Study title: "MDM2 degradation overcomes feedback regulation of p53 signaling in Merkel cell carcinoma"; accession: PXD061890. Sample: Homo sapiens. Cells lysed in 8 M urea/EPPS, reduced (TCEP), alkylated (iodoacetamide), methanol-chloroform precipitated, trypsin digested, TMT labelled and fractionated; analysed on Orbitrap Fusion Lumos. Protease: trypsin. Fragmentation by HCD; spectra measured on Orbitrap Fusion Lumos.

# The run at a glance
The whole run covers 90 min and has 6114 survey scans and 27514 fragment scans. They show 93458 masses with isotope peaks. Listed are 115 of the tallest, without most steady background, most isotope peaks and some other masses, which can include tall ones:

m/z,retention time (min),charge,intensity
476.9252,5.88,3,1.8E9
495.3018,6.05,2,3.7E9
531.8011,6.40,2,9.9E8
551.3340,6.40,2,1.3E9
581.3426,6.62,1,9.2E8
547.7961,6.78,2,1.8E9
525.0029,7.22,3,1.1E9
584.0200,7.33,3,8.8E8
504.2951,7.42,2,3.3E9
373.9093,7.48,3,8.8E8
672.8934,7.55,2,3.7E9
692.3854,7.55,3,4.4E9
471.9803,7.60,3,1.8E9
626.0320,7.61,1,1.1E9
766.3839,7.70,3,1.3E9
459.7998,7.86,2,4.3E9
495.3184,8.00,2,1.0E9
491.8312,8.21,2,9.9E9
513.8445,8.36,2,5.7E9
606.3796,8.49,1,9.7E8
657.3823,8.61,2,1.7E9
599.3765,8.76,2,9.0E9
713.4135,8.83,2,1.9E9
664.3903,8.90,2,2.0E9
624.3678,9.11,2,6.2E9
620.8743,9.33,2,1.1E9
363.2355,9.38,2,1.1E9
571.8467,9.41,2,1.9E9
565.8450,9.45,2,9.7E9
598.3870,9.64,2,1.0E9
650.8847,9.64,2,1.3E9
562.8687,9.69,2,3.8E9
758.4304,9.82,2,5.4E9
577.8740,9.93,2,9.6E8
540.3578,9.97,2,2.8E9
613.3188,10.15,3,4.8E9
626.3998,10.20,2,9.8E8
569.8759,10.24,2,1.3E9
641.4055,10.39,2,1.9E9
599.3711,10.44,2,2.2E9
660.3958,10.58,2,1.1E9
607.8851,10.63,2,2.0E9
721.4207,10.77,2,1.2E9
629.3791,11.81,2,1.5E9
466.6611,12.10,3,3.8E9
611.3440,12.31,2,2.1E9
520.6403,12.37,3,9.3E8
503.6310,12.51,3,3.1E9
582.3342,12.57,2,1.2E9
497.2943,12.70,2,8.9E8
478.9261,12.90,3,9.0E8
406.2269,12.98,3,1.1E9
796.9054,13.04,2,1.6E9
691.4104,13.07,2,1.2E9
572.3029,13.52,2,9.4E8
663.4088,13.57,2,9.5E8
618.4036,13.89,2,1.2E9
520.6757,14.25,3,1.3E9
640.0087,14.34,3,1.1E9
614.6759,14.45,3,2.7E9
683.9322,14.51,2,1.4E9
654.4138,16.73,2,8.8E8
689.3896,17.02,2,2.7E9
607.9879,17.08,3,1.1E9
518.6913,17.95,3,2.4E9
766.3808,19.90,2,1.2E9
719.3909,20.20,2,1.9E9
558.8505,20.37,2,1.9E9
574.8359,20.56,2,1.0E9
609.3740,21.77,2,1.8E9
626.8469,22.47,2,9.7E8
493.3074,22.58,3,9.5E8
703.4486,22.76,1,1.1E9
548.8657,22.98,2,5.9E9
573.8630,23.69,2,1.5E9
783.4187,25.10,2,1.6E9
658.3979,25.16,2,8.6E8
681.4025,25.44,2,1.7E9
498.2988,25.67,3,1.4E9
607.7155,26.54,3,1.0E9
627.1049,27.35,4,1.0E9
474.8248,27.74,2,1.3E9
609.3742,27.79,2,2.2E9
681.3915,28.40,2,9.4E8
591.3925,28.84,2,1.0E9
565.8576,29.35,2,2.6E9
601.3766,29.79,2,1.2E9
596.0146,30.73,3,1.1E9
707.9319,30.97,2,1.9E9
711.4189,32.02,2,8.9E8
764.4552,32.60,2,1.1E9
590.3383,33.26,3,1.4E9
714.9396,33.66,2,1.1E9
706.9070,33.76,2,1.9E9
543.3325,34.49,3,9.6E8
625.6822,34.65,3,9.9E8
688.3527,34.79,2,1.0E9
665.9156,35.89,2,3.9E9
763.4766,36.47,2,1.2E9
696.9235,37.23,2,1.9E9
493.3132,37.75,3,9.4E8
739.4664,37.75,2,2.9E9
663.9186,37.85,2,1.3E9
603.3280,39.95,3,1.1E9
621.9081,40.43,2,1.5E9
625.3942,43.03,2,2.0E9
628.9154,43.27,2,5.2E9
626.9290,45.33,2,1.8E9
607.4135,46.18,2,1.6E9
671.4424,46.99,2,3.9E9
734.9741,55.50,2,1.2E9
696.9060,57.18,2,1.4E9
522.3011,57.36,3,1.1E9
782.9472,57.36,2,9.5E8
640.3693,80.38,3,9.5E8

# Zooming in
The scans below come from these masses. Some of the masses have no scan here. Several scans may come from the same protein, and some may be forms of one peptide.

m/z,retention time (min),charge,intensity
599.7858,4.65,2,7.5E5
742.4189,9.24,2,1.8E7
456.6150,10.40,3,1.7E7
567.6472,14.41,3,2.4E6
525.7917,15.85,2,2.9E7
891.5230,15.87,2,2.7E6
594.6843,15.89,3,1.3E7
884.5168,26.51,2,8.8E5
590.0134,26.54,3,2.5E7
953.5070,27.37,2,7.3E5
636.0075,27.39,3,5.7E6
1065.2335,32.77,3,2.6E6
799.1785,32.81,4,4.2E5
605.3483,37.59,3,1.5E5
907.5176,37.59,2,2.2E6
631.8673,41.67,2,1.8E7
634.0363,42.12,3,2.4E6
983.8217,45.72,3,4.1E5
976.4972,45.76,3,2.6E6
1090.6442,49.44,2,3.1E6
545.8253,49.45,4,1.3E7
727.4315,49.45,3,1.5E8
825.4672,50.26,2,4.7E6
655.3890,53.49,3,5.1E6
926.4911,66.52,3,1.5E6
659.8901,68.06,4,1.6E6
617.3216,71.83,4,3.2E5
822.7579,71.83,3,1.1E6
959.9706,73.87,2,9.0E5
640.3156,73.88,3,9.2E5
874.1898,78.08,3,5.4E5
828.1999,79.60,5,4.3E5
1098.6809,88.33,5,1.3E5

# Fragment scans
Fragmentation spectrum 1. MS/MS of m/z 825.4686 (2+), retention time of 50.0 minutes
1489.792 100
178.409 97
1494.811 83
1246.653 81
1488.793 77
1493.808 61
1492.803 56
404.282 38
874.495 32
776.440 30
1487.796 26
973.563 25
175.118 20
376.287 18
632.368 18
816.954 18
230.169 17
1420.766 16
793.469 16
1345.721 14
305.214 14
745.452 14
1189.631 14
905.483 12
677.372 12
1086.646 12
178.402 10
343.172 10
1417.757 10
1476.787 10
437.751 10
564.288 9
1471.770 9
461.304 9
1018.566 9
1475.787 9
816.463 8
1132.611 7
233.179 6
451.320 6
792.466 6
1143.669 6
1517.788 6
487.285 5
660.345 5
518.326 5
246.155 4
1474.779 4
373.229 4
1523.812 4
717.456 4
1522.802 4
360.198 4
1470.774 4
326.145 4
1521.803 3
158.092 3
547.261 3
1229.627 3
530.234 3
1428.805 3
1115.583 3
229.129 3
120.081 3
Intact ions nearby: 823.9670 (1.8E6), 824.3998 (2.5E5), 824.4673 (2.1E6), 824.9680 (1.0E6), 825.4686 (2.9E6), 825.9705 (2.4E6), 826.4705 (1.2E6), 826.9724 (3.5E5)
ID: (tmtpro)-VGGNIEVLGFNAR (99%)
Source protein: Chromodomain-helicase-DNA-binding protein 4 (CHD4, Q14839) (or a close relative)
Matched peaks:
1246.65 y12
404.28 b1
874.50 b6
776.44 y7
973.56 b7
175.12 y1
376.29 a1
632.37 b4
816.95 parent-NH3 2+
305.21 whole tag
745.45 b5
1189.63 y11
905.48 y8
677.37 y6
1086.65 b8
343.17 y3-NH3
564.29 y5
461.30 b2
1018.57 y9
816.46 parent-H2O 2+
1132.61 y10
1143.67 b9
660.35 y6-NH3
518.33 b3
246.16 y2
717.46 a5
360.20 y3
158.09 y1-NH3
547.26 y5-NH3
1229.63 y12-NH3
1115.58 y10-NH3
229.13 y2-NH3
120.08 imm(F)

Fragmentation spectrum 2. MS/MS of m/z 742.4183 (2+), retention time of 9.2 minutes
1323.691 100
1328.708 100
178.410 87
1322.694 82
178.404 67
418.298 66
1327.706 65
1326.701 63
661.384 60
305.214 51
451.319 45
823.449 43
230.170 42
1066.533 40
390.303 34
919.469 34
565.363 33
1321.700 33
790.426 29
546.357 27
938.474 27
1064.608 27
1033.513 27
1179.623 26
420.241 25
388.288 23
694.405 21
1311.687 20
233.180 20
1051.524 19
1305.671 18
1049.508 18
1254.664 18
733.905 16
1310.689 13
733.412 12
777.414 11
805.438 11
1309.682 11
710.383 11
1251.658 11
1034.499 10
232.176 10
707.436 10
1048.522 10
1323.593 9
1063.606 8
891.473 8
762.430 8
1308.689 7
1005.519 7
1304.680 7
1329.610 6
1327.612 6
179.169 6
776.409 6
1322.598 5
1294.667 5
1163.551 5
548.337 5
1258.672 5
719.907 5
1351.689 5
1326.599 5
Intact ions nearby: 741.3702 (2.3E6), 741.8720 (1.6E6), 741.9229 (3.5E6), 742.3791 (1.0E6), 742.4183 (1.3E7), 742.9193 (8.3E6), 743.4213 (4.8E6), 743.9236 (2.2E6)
ID: (tmtpro)-IQDEENK(tmtpro) (99%)
Source protein: ERO1-like protein alpha (ERO1A, Q96HE7)
Matched peaks:
418.30 b1
661.38 b3
305.21 whole tag
451.32 y1
823.45 y4
1066.53 y6
390.30 a1
919.47 b5
565.36 y2
790.43 b4
546.36 b2
938.47 y5
1033.51 b6
694.41 y3
1049.51 y6-NH3
733.91 parent-NH3 2+
733.41 parent-H2O 2+
805.44 y4-H2O
1048.52 y6-H2O
891.47 a5
762.43 a4
1005.52 a6
548.34 y2-NH3

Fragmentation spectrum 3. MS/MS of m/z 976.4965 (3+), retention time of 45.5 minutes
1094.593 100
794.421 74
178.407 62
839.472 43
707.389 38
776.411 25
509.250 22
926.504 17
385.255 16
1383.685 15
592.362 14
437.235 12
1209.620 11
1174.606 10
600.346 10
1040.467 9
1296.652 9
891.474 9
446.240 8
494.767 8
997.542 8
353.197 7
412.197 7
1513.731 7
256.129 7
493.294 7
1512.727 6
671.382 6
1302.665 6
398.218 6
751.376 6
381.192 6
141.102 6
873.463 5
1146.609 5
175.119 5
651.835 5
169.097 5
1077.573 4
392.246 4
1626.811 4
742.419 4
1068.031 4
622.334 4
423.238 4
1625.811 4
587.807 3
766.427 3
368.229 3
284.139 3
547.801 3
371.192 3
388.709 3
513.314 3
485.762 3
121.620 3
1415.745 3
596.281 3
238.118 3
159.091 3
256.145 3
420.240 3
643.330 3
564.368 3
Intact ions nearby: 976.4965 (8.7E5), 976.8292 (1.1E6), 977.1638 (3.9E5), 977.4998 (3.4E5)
ID: (tmtpro)-STVDSPPWQLESSDPASPAASQPLR (99%)
Source protein: Protein Daple (CCDC88C, Q9P219)
Matched peaks:
1094.59 y11
794.42 b5
839.47 y8
707.39 b4
776.41 b5-H2O
509.25 int. PPWQ
926.50 y9
385.26 y3
1383.69 y14
592.36 b3
1209.62 y12
1174.61 b8
600.35 y5
1296.65 y13
891.47 b6
997.54 y10
412.20 int. PWQ
1513.73 y15 isotope
256.13 int. PAS
493.29 b2
1512.73 y15
671.38 y6
1302.67 b9
751.38 int. PPWQLE
381.19 int. PPW
141.10 int. PA-CO
873.46 b6-H2O
1146.61 a8
175.12 y1
169.10 int. PA
1077.57 y11-NH3
392.25 b1
1626.81 y16 isotope
742.42 y7
622.33 int. PPWQL
1625.81 y16
766.43 a5
368.23 y3-NH3
284.14 int. PW
547.80 y11 2+
371.19 int. QLE
513.31 y4
1415.75 b10
238.12 int. PAS-H2O
159.09 imm(W)
256.15 int. PW-CO
420.24 y8 2+
564.37 a3

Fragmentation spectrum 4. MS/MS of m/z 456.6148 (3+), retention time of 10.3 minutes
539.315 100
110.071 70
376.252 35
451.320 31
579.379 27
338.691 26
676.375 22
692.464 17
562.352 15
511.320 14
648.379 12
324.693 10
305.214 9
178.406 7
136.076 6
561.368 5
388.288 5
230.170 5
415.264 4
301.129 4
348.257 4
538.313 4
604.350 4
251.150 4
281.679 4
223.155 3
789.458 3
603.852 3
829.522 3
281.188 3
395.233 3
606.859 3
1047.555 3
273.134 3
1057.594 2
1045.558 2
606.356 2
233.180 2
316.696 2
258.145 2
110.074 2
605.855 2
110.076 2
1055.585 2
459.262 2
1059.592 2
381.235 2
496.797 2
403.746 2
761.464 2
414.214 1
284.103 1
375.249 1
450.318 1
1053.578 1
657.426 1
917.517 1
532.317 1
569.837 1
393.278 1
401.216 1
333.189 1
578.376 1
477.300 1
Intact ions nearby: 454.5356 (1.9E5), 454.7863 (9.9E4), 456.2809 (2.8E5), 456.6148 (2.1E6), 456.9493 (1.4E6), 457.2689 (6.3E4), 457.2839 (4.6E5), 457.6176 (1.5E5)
ID: (tmtpro)-AYHAGLK(tmtpro) (90%)
Source protein: ATP-dependent DNA helicase Q5 (RECQL5, O94762)
Matched peaks:
539.32 b2
110.07 imm(H)
376.25 b1
451.32 y1
338.69 b3 2+
676.38 b3
692.46 y4
511.32 a2
648.38 a3
305.21 whole tag
136.08 imm(Y)
415.26 y5 2+
301.13 int. YH
348.26 a1
829.52 y5
273.13 int. YH-CO
459.26 b6 2+
496.80 y6 2+
917.52 b6

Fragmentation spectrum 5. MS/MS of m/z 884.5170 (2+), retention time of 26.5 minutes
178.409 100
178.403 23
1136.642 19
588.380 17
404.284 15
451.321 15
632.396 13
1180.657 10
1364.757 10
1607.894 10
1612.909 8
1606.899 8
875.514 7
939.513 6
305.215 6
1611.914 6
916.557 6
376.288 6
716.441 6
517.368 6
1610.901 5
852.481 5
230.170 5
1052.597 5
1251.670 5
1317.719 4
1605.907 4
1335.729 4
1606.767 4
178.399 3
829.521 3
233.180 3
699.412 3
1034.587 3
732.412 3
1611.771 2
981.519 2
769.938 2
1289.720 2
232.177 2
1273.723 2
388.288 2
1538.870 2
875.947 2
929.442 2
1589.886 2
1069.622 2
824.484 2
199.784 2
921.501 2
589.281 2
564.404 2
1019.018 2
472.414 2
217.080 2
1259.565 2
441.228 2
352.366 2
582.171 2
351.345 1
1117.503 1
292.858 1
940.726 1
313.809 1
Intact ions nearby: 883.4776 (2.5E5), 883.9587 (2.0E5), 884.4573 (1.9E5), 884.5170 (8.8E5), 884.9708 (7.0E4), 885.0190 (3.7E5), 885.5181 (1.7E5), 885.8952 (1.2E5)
ID: (tmtpro)-VLN(deam)GYSLQHK(tmtpro) (99%)
Source protein: Chromodomain-helicase-DNA-binding protein 4 (CHD4, Q14839)
Matched peaks:
1136.64 y7
588.38 y2
404.28 b1
451.32 y1
632.40 b3
1180.66 b8
1364.76 y9
875.51 parent-H2O 2+
939.51 b6
305.22 whole tag
916.56 y5
376.29 a1
716.44 y3
517.37 b2
852.48 b5
1052.60 b7
1251.67 y8
1317.72 b9
829.52 y4
699.41 y3-NH3
1034.59 b7-H2O
1289.72 a9
824.48 a5
921.50 b6-H2O

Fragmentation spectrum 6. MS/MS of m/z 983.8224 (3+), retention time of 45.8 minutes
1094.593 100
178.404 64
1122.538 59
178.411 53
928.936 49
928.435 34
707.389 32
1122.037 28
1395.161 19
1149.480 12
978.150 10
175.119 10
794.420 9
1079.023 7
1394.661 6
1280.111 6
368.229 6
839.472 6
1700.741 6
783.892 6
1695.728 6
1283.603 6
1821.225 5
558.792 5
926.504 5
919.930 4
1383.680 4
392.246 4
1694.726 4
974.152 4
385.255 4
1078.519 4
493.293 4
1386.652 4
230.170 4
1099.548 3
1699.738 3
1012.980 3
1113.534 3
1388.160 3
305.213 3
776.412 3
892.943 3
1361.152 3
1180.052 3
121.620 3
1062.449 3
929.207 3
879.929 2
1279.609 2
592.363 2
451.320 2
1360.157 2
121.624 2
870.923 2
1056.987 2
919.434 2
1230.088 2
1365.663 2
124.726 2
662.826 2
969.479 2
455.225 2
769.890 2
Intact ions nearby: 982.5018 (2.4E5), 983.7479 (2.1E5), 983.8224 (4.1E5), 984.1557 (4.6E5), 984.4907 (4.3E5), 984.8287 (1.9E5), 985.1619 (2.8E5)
ID: (tmtpro)-STVDSPPWQLESSDPASPAASQPLR plus a sodium ion in place of a proton (+21.982 Da), site not determined (40%) / something else (60%)
Source protein: Protein Daple (CCDC88C, Q9P219), if the peptide is right
Matched peaks:
1094.59 y11
1122.54 y21 2+ isotope
707.39 b4
1122.04 y21 2+
978.15 parent-NH3 3+
175.12 y1
794.42 b5
1079.02 y20 2+ isotope
1280.11 y24 2+ isotope
368.23 y3-NH3
839.47 y8
926.50 y9
1383.68 y14
392.25 b1
385.26 y3
1078.52 y20 2+
493.29 b2
1113.53 y21-NH3 2+
305.21 whole tag
776.41 b5-H2O
1279.61 y24 2+
592.36 b3
1365.66 y14-H2O
455.23 int. PAASQ

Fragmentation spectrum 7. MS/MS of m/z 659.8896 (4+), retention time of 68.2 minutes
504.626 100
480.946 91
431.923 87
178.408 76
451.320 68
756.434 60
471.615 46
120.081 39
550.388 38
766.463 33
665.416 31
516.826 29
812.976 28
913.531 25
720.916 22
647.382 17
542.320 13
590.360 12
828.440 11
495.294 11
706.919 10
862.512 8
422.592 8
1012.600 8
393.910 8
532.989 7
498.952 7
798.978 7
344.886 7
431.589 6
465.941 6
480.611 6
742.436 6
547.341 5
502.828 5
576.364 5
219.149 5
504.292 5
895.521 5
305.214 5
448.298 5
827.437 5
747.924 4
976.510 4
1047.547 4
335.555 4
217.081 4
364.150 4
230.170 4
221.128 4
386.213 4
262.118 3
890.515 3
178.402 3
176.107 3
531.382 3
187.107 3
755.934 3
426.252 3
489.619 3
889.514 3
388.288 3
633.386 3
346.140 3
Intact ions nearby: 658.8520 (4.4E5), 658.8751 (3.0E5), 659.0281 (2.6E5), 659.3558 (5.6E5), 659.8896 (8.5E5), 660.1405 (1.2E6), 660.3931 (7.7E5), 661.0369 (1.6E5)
ID: (tmtpro)-K(tmtpro)GTHFNFAIVFTDVK(tmtpro) (99%)
Source protein: Histone deacetylase complex subunit SAP18 (SAP18, O00422)
Matched peaks:
504.63 b8 3+
480.95 b7 3+
431.92 b6 3+
451.32 y1
756.43 b8 2+
120.08 imm(F)
550.39 y2
766.46 y4
665.42 y3
516.83 b4 2+
812.98 b9 2+
913.53 y5
720.92 b7 2+
647.38 b6 2+
542.32 b9 3+
590.36 b5 2+
862.51 b10 2+
1012.60 y6
393.91 b5 3+
344.89 b4 3+
895.52 y5-H2O
305.21 whole tag
448.30 b3 2+
747.92 b8-NH3 2+
217.08 int. TD
364.15 int. FTD
262.12 int. FN
346.14 int. FTD-H2O

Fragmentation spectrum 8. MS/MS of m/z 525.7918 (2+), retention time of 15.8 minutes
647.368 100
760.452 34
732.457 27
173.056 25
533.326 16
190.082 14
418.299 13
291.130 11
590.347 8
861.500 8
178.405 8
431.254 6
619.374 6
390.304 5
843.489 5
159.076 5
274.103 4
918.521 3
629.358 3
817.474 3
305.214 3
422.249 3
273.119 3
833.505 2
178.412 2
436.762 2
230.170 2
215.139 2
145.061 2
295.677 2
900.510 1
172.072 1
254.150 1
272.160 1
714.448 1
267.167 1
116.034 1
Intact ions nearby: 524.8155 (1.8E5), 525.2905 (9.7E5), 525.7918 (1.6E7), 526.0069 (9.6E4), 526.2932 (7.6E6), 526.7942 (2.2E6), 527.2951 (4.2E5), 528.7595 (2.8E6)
ID: (tmtpro)-IDGGITGN (99%)
Source protein: Chromodomain-helicase-DNA-binding protein 4 (CHD4, Q14839)
Matched peaks:
647.37 b4
760.45 b5
732.46 a5
173.06 y2-NH3
533.33 b2
190.08 y2
418.30 b1
291.13 y3
590.35 b3
861.50 b6
619.37 a4
390.30 a1
843.49 b6-H2O
159.08 int. TG
274.10 y3-NH3
918.52 b7
629.36 b4-H2O
305.21 whole tag
273.12 y3-H2O
833.51 a6
215.14 int. IT
900.51 b7-H2O
172.07 y2-H2O
254.15 int. GIT-H2O
272.16 int. GIT
116.03 y1-NH3

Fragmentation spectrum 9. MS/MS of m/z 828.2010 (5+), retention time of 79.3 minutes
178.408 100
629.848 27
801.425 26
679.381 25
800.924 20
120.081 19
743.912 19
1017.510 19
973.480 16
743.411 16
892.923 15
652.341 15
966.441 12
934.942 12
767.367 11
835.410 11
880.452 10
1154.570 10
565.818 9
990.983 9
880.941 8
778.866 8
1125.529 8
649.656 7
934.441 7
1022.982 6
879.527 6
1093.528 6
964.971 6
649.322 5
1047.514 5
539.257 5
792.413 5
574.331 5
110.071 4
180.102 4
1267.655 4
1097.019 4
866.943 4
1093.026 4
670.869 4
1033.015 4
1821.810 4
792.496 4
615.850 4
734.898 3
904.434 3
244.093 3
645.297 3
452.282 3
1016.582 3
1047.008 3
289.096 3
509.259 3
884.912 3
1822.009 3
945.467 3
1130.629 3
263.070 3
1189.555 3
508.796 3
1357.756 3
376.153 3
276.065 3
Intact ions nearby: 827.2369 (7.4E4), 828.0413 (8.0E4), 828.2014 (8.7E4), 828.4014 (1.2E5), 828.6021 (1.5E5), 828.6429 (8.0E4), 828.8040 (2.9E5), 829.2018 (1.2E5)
ID: (tmtpro)-FLNLSHNQVQDC(cam)QGFLM(ox)DLC(cam)ELHHLDISYNR (99%)
Source protein: Serine/threonine-protein kinase 11-interacting protein (STK11IP, Q8N1F8)
Matched peaks:
629.85 b8 2+
801.43 b11 2+ isotope
679.38 b9 2+
800.92 b11 2+
120.08 imm(F)
743.91 b10 2+ isotope
1017.51 y8
973.48 b14 2+
743.41 b10 2+
892.92 y14 2+
652.34 y5
966.44 y15 2+
934.94 y15-CH4SO 2+ isotope
767.37 y6
835.41 y13 2+
880.45 y7
1154.57 y9
565.82 b7 2+
990.98 y16-CH4SO 2+
880.94 b12 2+
778.87 y12 2+
934.44 y15-CH4SO 2+
1022.98 y16 2+
879.53 b5
964.97 b14-NH3 2+
1047.51 b15 2+ isotope
539.26 y4
792.41 b11-NH3 2+
110.07 imm(H)
1267.66 y10
670.87 b9-NH3 2+
792.50 b4
734.90 b10-NH3 2+
244.09 int. QD
452.28 b1
1016.58 b6
1047.01 b15 2+
289.10 int. C(cam)Q
509.26 y8 2+
1130.63 b7
263.07 int. M(ox)D
508.80 b6 2+
1357.76 b9
376.15 int. LM(ox)D
276.07 int. DC(cam)

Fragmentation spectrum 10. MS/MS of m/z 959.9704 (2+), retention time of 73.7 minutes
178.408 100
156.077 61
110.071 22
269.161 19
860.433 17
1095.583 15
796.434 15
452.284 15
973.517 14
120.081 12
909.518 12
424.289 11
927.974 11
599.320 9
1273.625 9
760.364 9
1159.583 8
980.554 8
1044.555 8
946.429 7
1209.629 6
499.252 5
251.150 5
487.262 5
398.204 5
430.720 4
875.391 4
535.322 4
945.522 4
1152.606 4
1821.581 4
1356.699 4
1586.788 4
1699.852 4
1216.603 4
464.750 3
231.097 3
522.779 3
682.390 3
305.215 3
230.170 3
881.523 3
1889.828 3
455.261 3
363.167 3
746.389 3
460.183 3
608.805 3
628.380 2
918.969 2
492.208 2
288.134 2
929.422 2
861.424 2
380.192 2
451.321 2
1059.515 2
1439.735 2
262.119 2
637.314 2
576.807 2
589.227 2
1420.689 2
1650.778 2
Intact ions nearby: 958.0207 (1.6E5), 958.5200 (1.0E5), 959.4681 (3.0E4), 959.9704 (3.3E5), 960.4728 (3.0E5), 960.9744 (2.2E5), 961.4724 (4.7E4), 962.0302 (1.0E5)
ID: (tmtpro)-FM(ox)FNIADGGFTELH (99%)
Source protein: Chromodomain-helicase-DNA-binding protein 4 (CHD4, Q14839) (or a close relative)
Matched peaks:
156.08 y1
110.07 imm(H)
269.16 y2
860.43 b4
1095.58 b7-CH4SO
796.43 b4-CH4SO
452.28 b1
973.52 b5
120.08 imm(F)
909.52 b5-CH4SO
424.29 a1
927.97 parent-CH4SO 2+
599.32 b2
1273.63 b9
760.36 y7
1159.58 b7
980.55 b6-CH4SO
1044.56 b6
946.43 y9
1209.63 b9-CH4SO
499.25 y4
251.15 y2-H2O
398.20 y3
875.39 y8
535.32 b2-CH4SO
945.52 a5
1152.61 b8-CH4SO
1356.70 b10-CH4SO
1586.79 b12-CH4SO
1216.60 b8
231.10 int. TE
682.39 b3-CH4SO
305.22 whole tag
363.17 int. GGFT
746.39 b3
380.19 y3-H2O
1059.52 y10
262.12 int. FN
1420.69 b10
1650.78 b12

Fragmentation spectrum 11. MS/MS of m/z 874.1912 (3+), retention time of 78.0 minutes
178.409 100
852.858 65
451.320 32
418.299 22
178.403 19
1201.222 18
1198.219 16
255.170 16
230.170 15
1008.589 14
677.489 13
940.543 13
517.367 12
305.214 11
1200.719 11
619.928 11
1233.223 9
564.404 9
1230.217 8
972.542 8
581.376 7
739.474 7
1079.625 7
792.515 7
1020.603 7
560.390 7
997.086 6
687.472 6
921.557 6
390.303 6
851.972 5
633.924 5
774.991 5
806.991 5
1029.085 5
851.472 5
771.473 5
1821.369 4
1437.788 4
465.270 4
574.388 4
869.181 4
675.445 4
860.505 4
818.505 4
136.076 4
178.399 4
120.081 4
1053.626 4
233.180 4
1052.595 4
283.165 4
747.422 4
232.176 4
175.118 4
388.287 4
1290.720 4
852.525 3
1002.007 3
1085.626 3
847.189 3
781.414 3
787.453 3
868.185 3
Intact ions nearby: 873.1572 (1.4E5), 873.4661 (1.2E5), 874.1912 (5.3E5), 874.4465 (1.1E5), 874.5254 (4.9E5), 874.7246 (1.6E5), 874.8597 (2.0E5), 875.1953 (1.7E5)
ID: (tmtpro)-LVGLK(tmtpro)FM(ox)QASEDLLK(tmtpro) (99%)
Source protein: Nucleoside diphosphate kinase A (NME1, P15531) (or a close relative)
Matched peaks:
852.86 parent-CH4SO 3+
451.32 y1
418.30 b1
1008.59 y6
677.49 y3
517.37 b2
305.21 whole tag
564.40 y2
972.54 b12 2+
1079.63 y7
792.52 y4
1020.60 y13-CH4SO 2+
560.39 b5 2+
687.47 b4
921.56 y5
390.30 a1
633.92 b6 2+
806.99 b9 2+
1029.09 b13 2+
771.47 b8 2+
1437.79 y10-CH4SO
574.39 b3
120.08 imm(F)
1052.60 y13 2+
1290.72 y9-CH4SO
1085.63 b14 2+
868.19 parent-H2O 3+

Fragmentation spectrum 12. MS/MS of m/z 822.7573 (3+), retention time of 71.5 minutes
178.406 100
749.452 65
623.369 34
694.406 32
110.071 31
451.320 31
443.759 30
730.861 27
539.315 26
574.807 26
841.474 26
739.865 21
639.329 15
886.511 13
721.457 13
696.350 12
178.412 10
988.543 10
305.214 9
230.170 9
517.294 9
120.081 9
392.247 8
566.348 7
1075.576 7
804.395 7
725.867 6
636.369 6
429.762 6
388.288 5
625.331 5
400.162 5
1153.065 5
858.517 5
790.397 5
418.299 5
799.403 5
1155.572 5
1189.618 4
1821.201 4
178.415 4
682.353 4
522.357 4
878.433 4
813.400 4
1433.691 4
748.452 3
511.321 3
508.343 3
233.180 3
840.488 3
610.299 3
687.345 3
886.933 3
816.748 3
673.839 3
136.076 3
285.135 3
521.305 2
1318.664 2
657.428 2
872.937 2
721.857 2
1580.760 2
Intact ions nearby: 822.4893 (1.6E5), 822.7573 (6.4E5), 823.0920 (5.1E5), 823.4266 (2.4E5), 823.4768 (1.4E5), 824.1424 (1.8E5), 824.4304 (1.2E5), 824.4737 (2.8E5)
ID: (tmtpro)-SFPLHFDENSFFAGDK(tmtpro) (99%)
Source protein: ERO1-like protein alpha (ERO1A, Q96HE7)
Matched peaks:
749.45 b4
623.37 y3
694.41 y4
110.07 imm(H)
451.32 y1
443.76 b5 2+
730.86 b10-H2O 2+
539.32 b2
574.81 b7 2+
841.47 y5
739.87 b10 2+
639.33 b8 2+
886.51 b5
721.46 a4
696.35 b9 2+
988.54 y6
305.21 whole tag
517.29 b6 2+
120.08 imm(F)
392.25 b1
566.35 y2
1075.58 y7
804.40 b11-H2O 2+
636.37 b3
400.16 int. HFD
858.52 a5
1189.62 y8
813.40 b11 2+
1433.69 y10
511.32 a2
610.30 int. PLHFD
687.35 b9-H2O 2+
886.93 b12 2+
816.75 parent-H2O 3+
285.14 int. HF
521.31 b2-H2O
1318.66 y9
1580.76 y11

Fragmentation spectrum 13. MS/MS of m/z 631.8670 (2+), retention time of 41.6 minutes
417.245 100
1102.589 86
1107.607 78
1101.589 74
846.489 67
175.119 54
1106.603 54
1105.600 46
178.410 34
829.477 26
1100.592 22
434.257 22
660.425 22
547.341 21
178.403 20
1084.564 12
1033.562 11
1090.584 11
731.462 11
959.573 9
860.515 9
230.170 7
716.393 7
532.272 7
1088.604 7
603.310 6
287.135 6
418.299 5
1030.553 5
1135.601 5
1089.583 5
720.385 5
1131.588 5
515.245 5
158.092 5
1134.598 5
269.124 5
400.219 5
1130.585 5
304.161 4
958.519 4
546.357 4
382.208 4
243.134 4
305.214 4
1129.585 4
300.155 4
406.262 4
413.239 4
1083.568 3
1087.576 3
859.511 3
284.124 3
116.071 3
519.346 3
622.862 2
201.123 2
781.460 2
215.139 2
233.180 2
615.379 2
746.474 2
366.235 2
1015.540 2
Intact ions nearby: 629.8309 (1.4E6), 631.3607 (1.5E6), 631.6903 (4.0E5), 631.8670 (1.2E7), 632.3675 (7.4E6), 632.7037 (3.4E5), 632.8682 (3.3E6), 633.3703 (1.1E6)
ID: (tmtpro)-ELLADLER (99%)
Source protein: ATP-dependent DNA helicase Q5 (RECQL5, O94762)
Matched peaks:
417.25 y3
846.49 b5
175.12 y1
829.48 y7
434.26 b1
660.43 b3
547.34 b2
731.46 b4
959.57 b6
716.39 y6
532.27 y4
603.31 y5
287.14 y2-NH3
515.25 y4-NH3
158.09 y1-NH3
400.22 y3-NH3
304.16 y2
243.13 int. LE
305.21 whole tag
300.16 int. LAD
406.26 a1
413.24 int. LLAD
519.35 a2
622.86 parent-H2O 2+
215.14 int. LE-CO

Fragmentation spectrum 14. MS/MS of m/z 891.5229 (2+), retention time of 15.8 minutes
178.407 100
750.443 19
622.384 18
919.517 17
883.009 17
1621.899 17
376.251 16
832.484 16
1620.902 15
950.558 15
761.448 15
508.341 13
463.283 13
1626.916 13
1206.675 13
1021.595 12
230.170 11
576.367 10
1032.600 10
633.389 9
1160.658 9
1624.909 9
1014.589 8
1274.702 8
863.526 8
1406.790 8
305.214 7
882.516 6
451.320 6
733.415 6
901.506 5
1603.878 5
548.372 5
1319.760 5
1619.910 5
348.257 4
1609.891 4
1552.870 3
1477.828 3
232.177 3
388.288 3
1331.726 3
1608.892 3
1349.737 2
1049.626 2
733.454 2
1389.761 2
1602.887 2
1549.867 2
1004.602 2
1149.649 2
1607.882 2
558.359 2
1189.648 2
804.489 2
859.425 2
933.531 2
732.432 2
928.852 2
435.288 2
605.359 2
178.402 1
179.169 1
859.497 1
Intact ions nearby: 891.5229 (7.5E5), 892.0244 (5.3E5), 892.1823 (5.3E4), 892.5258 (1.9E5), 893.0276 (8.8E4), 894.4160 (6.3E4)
ID: (tmtpro)-ASLGQASIQNGK(tmtpro) (99%)
Source protein: Serine/threonine-protein kinase MARK2 (MARK2, Q7KZI7)
Matched peaks:
750.44 y4
622.38 y3
919.52 b7
883.01 parent-NH3 2+
376.25 b1
832.48 b6
950.56 y6
761.45 b5
508.34 y2
463.28 b2
1206.68 y9
1021.60 y7
576.37 b3
1032.60 b8
633.39 b4
1160.66 b9
1014.59 b8-H2O
1274.70 b10
863.53 y5
1406.79 y11
305.21 whole tag
882.52 parent-H2O 2+
451.32 y1
733.42 y4-NH3
901.51 b7-H2O
548.37 a3
1319.76 y10
348.26 a1
1331.73 b11
733.45 a5
1389.76 y11-NH3
1004.60 a8
1149.65 y8
558.36 b3-H2O
1189.65 y9-NH3
804.49 a6
933.53 y6-NH3
732.43 y4-H2O
435.29 a2
605.36 y3-NH3

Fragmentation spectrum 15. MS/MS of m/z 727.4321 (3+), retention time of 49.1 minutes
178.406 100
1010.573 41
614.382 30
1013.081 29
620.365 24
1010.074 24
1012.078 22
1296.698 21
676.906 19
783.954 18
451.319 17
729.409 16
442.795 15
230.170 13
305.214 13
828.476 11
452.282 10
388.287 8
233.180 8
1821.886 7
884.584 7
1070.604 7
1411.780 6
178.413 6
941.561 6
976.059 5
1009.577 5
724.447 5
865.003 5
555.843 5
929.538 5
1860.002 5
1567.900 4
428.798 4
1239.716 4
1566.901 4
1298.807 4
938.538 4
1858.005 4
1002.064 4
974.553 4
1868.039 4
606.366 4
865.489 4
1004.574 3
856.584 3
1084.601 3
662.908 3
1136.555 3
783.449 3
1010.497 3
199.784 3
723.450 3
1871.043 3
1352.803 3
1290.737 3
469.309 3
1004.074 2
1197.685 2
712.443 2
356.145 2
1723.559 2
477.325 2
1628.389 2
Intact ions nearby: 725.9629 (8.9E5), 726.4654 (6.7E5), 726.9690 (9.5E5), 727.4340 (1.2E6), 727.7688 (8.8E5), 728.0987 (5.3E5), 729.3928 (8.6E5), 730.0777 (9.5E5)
ID: (tmtpro)-FK(tmtpro)PEELVDYK(tmtpro) (99%)
Source protein: a variant or close relative of Nucleoside diphosphate kinase A (NME1, P15531)
Matched peaks:
614.38 y2
620.37 b5 2+
1296.70 y8
676.91 b6 2+
783.95 b8 2+
451.32 y1
729.41 y3
442.80 b2 2+
305.21 whole tag
828.48 y4
452.28 b1
884.58 b2
1070.60 y6
941.56 y5
865.00 y9 2+
555.84 b4 2+
1567.90 b8 isotope
1239.72 b5
1566.90 b8
865.49 b9 2+
856.58 a2
1352.80 b6
356.15 int. PEE

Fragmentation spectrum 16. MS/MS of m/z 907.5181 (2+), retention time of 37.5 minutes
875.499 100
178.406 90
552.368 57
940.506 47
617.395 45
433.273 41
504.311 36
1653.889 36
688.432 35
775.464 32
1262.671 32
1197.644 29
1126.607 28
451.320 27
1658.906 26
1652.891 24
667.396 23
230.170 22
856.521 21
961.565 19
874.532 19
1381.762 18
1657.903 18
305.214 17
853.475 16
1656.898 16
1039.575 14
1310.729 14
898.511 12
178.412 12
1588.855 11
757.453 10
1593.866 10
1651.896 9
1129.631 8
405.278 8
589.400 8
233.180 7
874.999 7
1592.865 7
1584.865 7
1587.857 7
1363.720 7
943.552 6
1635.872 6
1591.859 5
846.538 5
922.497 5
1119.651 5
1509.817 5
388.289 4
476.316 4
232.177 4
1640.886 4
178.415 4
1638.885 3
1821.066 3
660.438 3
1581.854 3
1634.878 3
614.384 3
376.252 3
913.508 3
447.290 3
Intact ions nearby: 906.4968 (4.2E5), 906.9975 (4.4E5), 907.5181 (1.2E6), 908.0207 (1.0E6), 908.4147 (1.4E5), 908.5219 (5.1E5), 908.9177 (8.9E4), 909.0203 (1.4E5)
ID: (tmtpro)-QALASVSWDTK(tmtpro) (99%)
Source protein: KAT8 regulatory NSL complex subunit 3 (KANSL3, Q9P2N6)
Matched peaks:
552.37 y2
940.51 y5
617.40 b3
433.27 b1
504.31 b2
688.43 b4
775.46 b5
1262.67 b9
1197.64 y8
1126.61 y7
451.32 y1
667.40 y3
856.52 b6-H2O
961.57 b7
874.53 b6
1381.76 y10
305.21 whole tag
853.48 y4
1039.58 y6
1310.73 y9
898.51 parent-H2O 2+
757.45 b5-H2O
1129.63 b8-H2O
405.28 a1
589.40 a3
1363.72 b10
943.55 b7-H2O
846.54 a6
922.50 y5-H2O
476.32 a2
660.44 a4

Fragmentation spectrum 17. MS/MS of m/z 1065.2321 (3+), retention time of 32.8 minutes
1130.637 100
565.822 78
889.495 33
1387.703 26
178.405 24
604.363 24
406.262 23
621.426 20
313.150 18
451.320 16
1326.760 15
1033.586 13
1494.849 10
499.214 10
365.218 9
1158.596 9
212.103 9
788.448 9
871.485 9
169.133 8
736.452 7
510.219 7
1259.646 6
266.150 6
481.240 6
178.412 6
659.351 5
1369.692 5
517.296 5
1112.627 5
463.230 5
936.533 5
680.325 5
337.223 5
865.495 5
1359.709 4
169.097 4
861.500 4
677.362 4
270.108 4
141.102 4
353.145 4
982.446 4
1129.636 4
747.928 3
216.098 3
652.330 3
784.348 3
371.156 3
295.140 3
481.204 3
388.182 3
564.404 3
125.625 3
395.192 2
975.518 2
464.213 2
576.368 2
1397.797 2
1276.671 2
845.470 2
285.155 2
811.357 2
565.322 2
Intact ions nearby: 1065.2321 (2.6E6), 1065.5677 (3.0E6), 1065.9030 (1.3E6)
ID: (tmtpro)-TPTPSTPGDTQPNTPAPVPPAEDGIK(tmtpro) (99%)
Source protein: Chromodomain-helicase-DNA-binding protein 4 (CHD4, Q14839)
Matched peaks:
1130.64 y8
565.82 y8 2+
889.50 b6
1387.70 b11
604.36 b3
406.26 b1
621.43 y3
313.15 int. PNT
451.32 y1
1326.76 y10
1033.59 y7
1494.85 y12
499.21 int. PGDTQ
365.22 int. PAPV
1158.60 b9
212.10 int. PN
788.45 b5
871.49 b6-H2O
736.45 y4
510.22 int. PPAED
1259.65 b10
266.15 int. PAP
481.24 int. PNTPA
1369.69 b11-H2O
517.30 y7 2+
1112.63 y8-H2O
936.53 y6
865.50 y5
1359.71 a11
169.10 int. PA
861.50 a6
270.11 int. PGD
141.10 int. PA-CO
747.93 y12 2+
216.10 int. NT
371.16 int. TPGD
295.14 int. PNT-H2O
564.40 y2
395.19 int. PPAE
576.37 a3
1397.80 y11

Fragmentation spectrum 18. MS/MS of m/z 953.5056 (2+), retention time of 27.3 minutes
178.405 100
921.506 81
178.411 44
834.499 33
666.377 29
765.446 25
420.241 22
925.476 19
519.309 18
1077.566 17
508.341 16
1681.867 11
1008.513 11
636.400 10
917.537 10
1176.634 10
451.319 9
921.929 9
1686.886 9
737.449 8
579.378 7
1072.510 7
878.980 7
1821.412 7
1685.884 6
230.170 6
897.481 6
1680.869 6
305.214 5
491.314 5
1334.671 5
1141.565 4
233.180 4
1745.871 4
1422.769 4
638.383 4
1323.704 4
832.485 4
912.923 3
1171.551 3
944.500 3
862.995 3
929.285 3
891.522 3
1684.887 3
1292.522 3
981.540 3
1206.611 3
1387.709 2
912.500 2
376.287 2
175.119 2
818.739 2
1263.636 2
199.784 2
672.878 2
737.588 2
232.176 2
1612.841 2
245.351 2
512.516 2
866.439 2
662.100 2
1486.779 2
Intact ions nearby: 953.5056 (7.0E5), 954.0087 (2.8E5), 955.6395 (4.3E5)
ID: (tmtpro)-DVFVC(cam)M(ox)PTGAGK(tmtpro) (99%)
Source protein: ATP-dependent DNA helicase Q5 (RECQL5, O94762)
Matched peaks:
921.51 parent-CH4SO 2+
834.50 y6
666.38 b3
765.45 b4
420.24 b1
925.48 b5
519.31 b2
1077.57 y8-CH4SO
508.34 y2
1008.51 b6-CH4SO
636.40 y4
917.54 y7-CH4SO
1176.63 y9-CH4SO
451.32 y1
737.45 y5
579.38 y3
1072.51 b6
897.48 a5
305.21 whole tag
491.31 a2
1334.67 b10-CH4SO
1141.57 y8
1422.77 y11-CH4SO
638.38 a3
1323.70 y10-CH4SO
944.50 parent-H2O 2+
981.54 y7
1206.61 b8-CH4SO
1387.71 y10
1263.64 b9-CH4SO
1486.78 y11

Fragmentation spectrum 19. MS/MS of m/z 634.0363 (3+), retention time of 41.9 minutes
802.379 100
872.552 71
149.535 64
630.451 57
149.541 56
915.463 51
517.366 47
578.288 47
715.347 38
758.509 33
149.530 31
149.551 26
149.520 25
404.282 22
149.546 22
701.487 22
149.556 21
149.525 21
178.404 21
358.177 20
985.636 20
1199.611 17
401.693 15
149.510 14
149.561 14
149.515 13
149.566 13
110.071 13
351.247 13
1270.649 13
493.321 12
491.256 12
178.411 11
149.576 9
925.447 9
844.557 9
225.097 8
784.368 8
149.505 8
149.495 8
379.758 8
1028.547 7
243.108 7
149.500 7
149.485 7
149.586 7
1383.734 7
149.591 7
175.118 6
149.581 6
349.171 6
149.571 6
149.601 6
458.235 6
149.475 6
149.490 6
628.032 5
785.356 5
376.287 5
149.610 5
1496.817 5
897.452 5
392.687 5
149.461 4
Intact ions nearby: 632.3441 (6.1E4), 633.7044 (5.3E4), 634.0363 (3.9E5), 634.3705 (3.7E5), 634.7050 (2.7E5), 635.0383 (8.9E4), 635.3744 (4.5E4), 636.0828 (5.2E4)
ID: (tmtpro)-VILAGNLLSHSTQSR (99%)
Source protein: DNA polymerase delta subunit 2 (POLD2, P49005)
Matched peaks:
802.38 y7
872.55 b6
630.45 b3
915.46 y8
517.37 b2
578.29 y5
715.35 y6
758.51 b5
404.28 b1
701.49 b4
358.18 y6 2+
985.64 b7
1199.61 y11
401.69 y7 2+
110.07 imm(H)
1270.65 y12
491.26 y4
844.56 a6
225.10 int. SH
784.37 y7-H2O
1028.55 y9
243.11 int. AGN
1383.73 y13
175.12 y1
349.17 y6-H2O 2+
458.24 y8 2+
628.03 parent-H2O 3+
785.36 y7-NH3
376.29 a1
1496.82 y14
897.45 y8-H2O
392.69 y7-H2O 2+

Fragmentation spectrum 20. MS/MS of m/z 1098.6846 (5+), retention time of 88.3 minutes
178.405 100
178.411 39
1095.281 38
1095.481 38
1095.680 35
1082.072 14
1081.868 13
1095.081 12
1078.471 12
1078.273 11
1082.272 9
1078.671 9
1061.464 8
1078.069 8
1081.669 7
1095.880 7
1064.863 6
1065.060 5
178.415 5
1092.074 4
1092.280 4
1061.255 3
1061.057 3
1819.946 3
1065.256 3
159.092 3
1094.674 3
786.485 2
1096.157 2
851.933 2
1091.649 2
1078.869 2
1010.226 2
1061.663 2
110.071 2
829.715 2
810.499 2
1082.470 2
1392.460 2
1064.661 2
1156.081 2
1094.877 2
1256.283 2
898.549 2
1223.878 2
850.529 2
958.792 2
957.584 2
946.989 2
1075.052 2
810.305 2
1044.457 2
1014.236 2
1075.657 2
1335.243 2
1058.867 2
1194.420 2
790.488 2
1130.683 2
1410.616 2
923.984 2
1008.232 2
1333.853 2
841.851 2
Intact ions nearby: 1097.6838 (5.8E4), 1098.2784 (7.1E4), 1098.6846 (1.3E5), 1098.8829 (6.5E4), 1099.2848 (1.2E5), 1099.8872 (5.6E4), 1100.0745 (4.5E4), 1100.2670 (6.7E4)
ID: not identified

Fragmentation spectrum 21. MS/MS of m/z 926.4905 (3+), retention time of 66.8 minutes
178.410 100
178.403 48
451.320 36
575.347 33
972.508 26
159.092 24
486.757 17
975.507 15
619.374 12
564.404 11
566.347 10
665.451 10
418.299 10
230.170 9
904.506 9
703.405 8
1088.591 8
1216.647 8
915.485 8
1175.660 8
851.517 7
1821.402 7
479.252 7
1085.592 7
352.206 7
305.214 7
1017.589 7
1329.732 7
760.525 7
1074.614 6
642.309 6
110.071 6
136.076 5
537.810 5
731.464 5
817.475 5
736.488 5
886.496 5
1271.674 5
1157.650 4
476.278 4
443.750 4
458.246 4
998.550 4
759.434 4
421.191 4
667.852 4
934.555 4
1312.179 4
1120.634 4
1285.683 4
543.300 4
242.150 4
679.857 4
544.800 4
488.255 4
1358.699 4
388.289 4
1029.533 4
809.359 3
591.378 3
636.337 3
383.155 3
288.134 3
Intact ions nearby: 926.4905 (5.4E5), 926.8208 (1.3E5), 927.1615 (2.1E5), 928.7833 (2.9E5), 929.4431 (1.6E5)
ID: (tmtpro)-GNVPSSELQIYTWM(ox)DATLK(tmtpro) (99%)
Source protein: Histone deacetylase complex subunit SAP18 (SAP18, O00422)
Matched peaks:
451.32 y1
575.35 b3
159.09 imm(W)
975.51 b7
564.40 y2
665.45 y3
1088.59 b8
1216.65 b9
851.52 y5
305.21 whole tag
1329.73 b10
642.31 int. PSSELQ
136.08 imm(Y)
736.49 y4
476.28 b2
998.55 y6
759.43 b5
934.56 y6-CH4SO
1120.63 y7-CH4SO
1285.68 y8

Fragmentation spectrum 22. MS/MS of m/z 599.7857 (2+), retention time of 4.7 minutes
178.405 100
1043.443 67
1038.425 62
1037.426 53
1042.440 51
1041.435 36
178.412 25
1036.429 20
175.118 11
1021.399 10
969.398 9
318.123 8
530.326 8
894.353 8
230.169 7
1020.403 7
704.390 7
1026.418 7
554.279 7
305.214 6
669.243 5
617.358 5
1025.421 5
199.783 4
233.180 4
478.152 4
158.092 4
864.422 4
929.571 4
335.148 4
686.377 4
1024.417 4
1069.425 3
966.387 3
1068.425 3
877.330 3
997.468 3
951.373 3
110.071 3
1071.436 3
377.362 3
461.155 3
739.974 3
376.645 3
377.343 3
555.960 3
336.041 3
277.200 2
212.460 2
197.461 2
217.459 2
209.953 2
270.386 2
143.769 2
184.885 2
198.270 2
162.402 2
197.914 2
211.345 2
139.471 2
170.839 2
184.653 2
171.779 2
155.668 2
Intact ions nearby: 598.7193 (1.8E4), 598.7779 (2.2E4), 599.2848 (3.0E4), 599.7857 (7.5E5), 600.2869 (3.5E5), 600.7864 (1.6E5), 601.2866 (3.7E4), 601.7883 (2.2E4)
ID: (tmtpro)-PQSSC(cam)C(cam)R (65%) / something else (35%)
Source protein: NPC intracellular cholesterol transporter 1 (NPC1, O15118), if the peptide is right
Matched peaks:
175.12 y1
318.12 y2-NH3
530.33 b2
704.39 b4
305.21 whole tag
669.24 y5
617.36 b3
478.15 y3-NH3
158.09 y1-NH3
864.42 b5
335.15 y2
686.38 b4-H2O

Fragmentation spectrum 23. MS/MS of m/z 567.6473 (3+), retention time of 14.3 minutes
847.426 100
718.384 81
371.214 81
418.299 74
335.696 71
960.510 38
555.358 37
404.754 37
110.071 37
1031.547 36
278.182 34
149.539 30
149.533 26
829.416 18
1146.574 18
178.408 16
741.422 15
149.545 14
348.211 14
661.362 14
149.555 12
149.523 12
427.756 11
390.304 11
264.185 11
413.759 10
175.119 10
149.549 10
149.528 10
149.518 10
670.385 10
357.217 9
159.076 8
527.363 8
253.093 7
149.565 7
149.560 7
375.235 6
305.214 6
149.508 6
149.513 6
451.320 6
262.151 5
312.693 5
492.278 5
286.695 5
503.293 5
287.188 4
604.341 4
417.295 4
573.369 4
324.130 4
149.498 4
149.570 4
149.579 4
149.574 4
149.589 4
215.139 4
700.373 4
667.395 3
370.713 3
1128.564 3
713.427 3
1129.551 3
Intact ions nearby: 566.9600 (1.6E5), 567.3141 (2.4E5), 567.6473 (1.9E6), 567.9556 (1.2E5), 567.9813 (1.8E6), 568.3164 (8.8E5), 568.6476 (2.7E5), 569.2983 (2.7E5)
ID: (tmtpro)-LHN(deam)AIEGGTQLSR (99%)
Source protein: H/ACA ribonucleoprotein complex subunit DKC1 (DKC1, O60832)
Matched peaks:
847.43 y8
718.38 y7
371.21 b4 2+
418.30 b1
335.70 b3 2+
960.51 y9
555.36 b2
110.07 imm(H)
1031.55 y10
278.18 b2 2+
829.42 y8-H2O
1146.57 y11
741.42 b4
661.36 y6
427.76 b5 2+
390.30 a1
175.12 y1
670.39 b3
159.08 int. GT
527.36 a2
253.09 int. HN(deam)
375.24 y3
305.21 whole tag
262.15 y2
492.28 b6 2+
503.29 y4
604.34 y5
324.13 int. HN(deam)A
700.37 y7-H2O
1128.56 y11-H2O
713.43 a4
1129.55 y11-NH3

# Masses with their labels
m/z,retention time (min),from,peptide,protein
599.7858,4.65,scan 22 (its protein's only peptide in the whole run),(tmtpro)-PQSSC(cam)C(cam)R (uncertain),"NPC1, if the peptide is right (rests on one peptide)"
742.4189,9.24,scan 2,(tmtpro)-IQDEENK(tmtpro),ERO1A
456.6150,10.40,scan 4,(tmtpro)-AYHAGLK(tmtpro),RECQL5
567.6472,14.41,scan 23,(tmtpro)-LHN(deam)AIEGGTQLSR,DKC1
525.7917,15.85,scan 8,(tmtpro)-IDGGITGN,CHD4
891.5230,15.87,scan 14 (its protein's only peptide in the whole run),(tmtpro)-ASLGQASIQNGK(tmtpro),MARK2 (rests on one peptide)
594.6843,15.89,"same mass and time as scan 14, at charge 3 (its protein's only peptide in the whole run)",(tmtpro)-ASLGQASIQNGK(tmtpro),MARK2 (rests on one peptide)
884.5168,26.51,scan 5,(tmtpro)-VLN(deam)GYSLQHK(tmtpro),CHD4
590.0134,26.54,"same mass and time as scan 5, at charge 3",(tmtpro)-VLN(deam)GYSLQHK(tmtpro),CHD4
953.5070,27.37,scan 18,(tmtpro)-DVFVC(cam)M(ox)PTGAGK(tmtpro),RECQL5
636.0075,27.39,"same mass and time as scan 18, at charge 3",(tmtpro)-DVFVC(cam)M(ox)PTGAGK(tmtpro),RECQL5
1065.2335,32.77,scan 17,(tmtpro)-TPTPSTPGDTQPNTPAPVPPAEDGIK(tmtpro),CHD4
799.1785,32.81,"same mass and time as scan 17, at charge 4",(tmtpro)-TPTPSTPGDTQPNTPAPVPPAEDGIK(tmtpro),CHD4
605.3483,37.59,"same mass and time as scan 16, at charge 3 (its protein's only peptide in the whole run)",(tmtpro)-QALASVSWDTK(tmtpro),KANSL3 (rests on one peptide)
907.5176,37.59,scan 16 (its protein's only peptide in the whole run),(tmtpro)-QALASVSWDTK(tmtpro),KANSL3 (rests on one peptide)
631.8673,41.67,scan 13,(tmtpro)-ELLADLER,RECQL5
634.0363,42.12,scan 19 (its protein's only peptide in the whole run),(tmtpro)-VILAGNLLSHSTQSR,POLD2 (rests on one peptide)
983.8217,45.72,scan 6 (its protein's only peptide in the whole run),(tmtpro)-STVDSPPWQLESSDPASPAASQPLR with a sodium ion in place of a proton (+21.982 Da); the site is not settled (only a guess),"CCDC88C, if the peptide is right (rests on one peptide)"
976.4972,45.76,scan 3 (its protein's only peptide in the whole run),(tmtpro)-STVDSPPWQLESSDPASPAASQPLR,CCDC88C (rests on one peptide)
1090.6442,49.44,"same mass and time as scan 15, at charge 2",(tmtpro)-FK(tmtpro)PEELVDYK(tmtpro),a variant or close relative of NME1
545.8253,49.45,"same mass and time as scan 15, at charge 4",(tmtpro)-FK(tmtpro)PEELVDYK(tmtpro),a variant or close relative of NME1
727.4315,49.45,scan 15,(tmtpro)-FK(tmtpro)PEELVDYK(tmtpro),a variant or close relative of NME1
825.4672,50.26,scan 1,(tmtpro)-VGGNIEVLGFNAR,CHD4 (or a close relative)
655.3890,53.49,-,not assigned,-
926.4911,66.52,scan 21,(tmtpro)-GNVPSSELQIYTWM(ox)DATLK(tmtpro),SAP18
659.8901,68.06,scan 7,(tmtpro)-K(tmtpro)GTHFNFAIVFTDVK(tmtpro),SAP18
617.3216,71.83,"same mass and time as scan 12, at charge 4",(tmtpro)-SFPLHFDENSFFAGDK(tmtpro),ERO1A
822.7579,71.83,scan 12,(tmtpro)-SFPLHFDENSFFAGDK(tmtpro),ERO1A
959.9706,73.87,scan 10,(tmtpro)-FM(ox)FNIADGGFTELH,CHD4 (or a close relative)
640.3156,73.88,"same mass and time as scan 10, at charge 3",(tmtpro)-FM(ox)FNIADGGFTELH,CHD4 (or a close relative)
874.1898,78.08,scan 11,(tmtpro)-LVGLK(tmtpro)FM(ox)QASEDLLK(tmtpro),NME1 (or a close relative)
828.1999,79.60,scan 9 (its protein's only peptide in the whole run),(tmtpro)-FLNLSHNQVQDC(cam)QGFLM(ox)DLC(cam)ELHHLDISYNR,STK11IP (rests on one peptide)
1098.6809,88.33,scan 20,not assigned,-

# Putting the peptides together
- Scans 1, 5, 8, 10 and 17: 5 peptides of Chromodomain-helicase-DNA-binding protein 4 (CHD4, Q14839). These scans cover residues 888-897, 1096-1103, 1407-1419, 1540-1565 and 1696-1709 of its 1912 residues. 2 of the peptides could also come from a close relative.
- Scans 2 and 12: 2 peptides of ERO1-like protein alpha (ERO1A, Q96HE7). These scans cover residues 335-341 and 353-368 of its 468 residues.
- Scans 4, 13 and 18: 3 peptides of ATP-dependent DNA helicase Q5 (RECQL5, O94762). These scans cover residues 47-58, 111-118 and 288-294 of its 991 residues.
- Scans 7 and 21: 2 peptides of Histone deacetylase complex subunit SAP18 (SAP18, O00422). These scans cover residues 49-67 and 83-97 of its 153 residues.
- Scans 11 and 15: 2 peptides of Nucleoside diphosphate kinase A (NME1, P15531) or of its close relatives.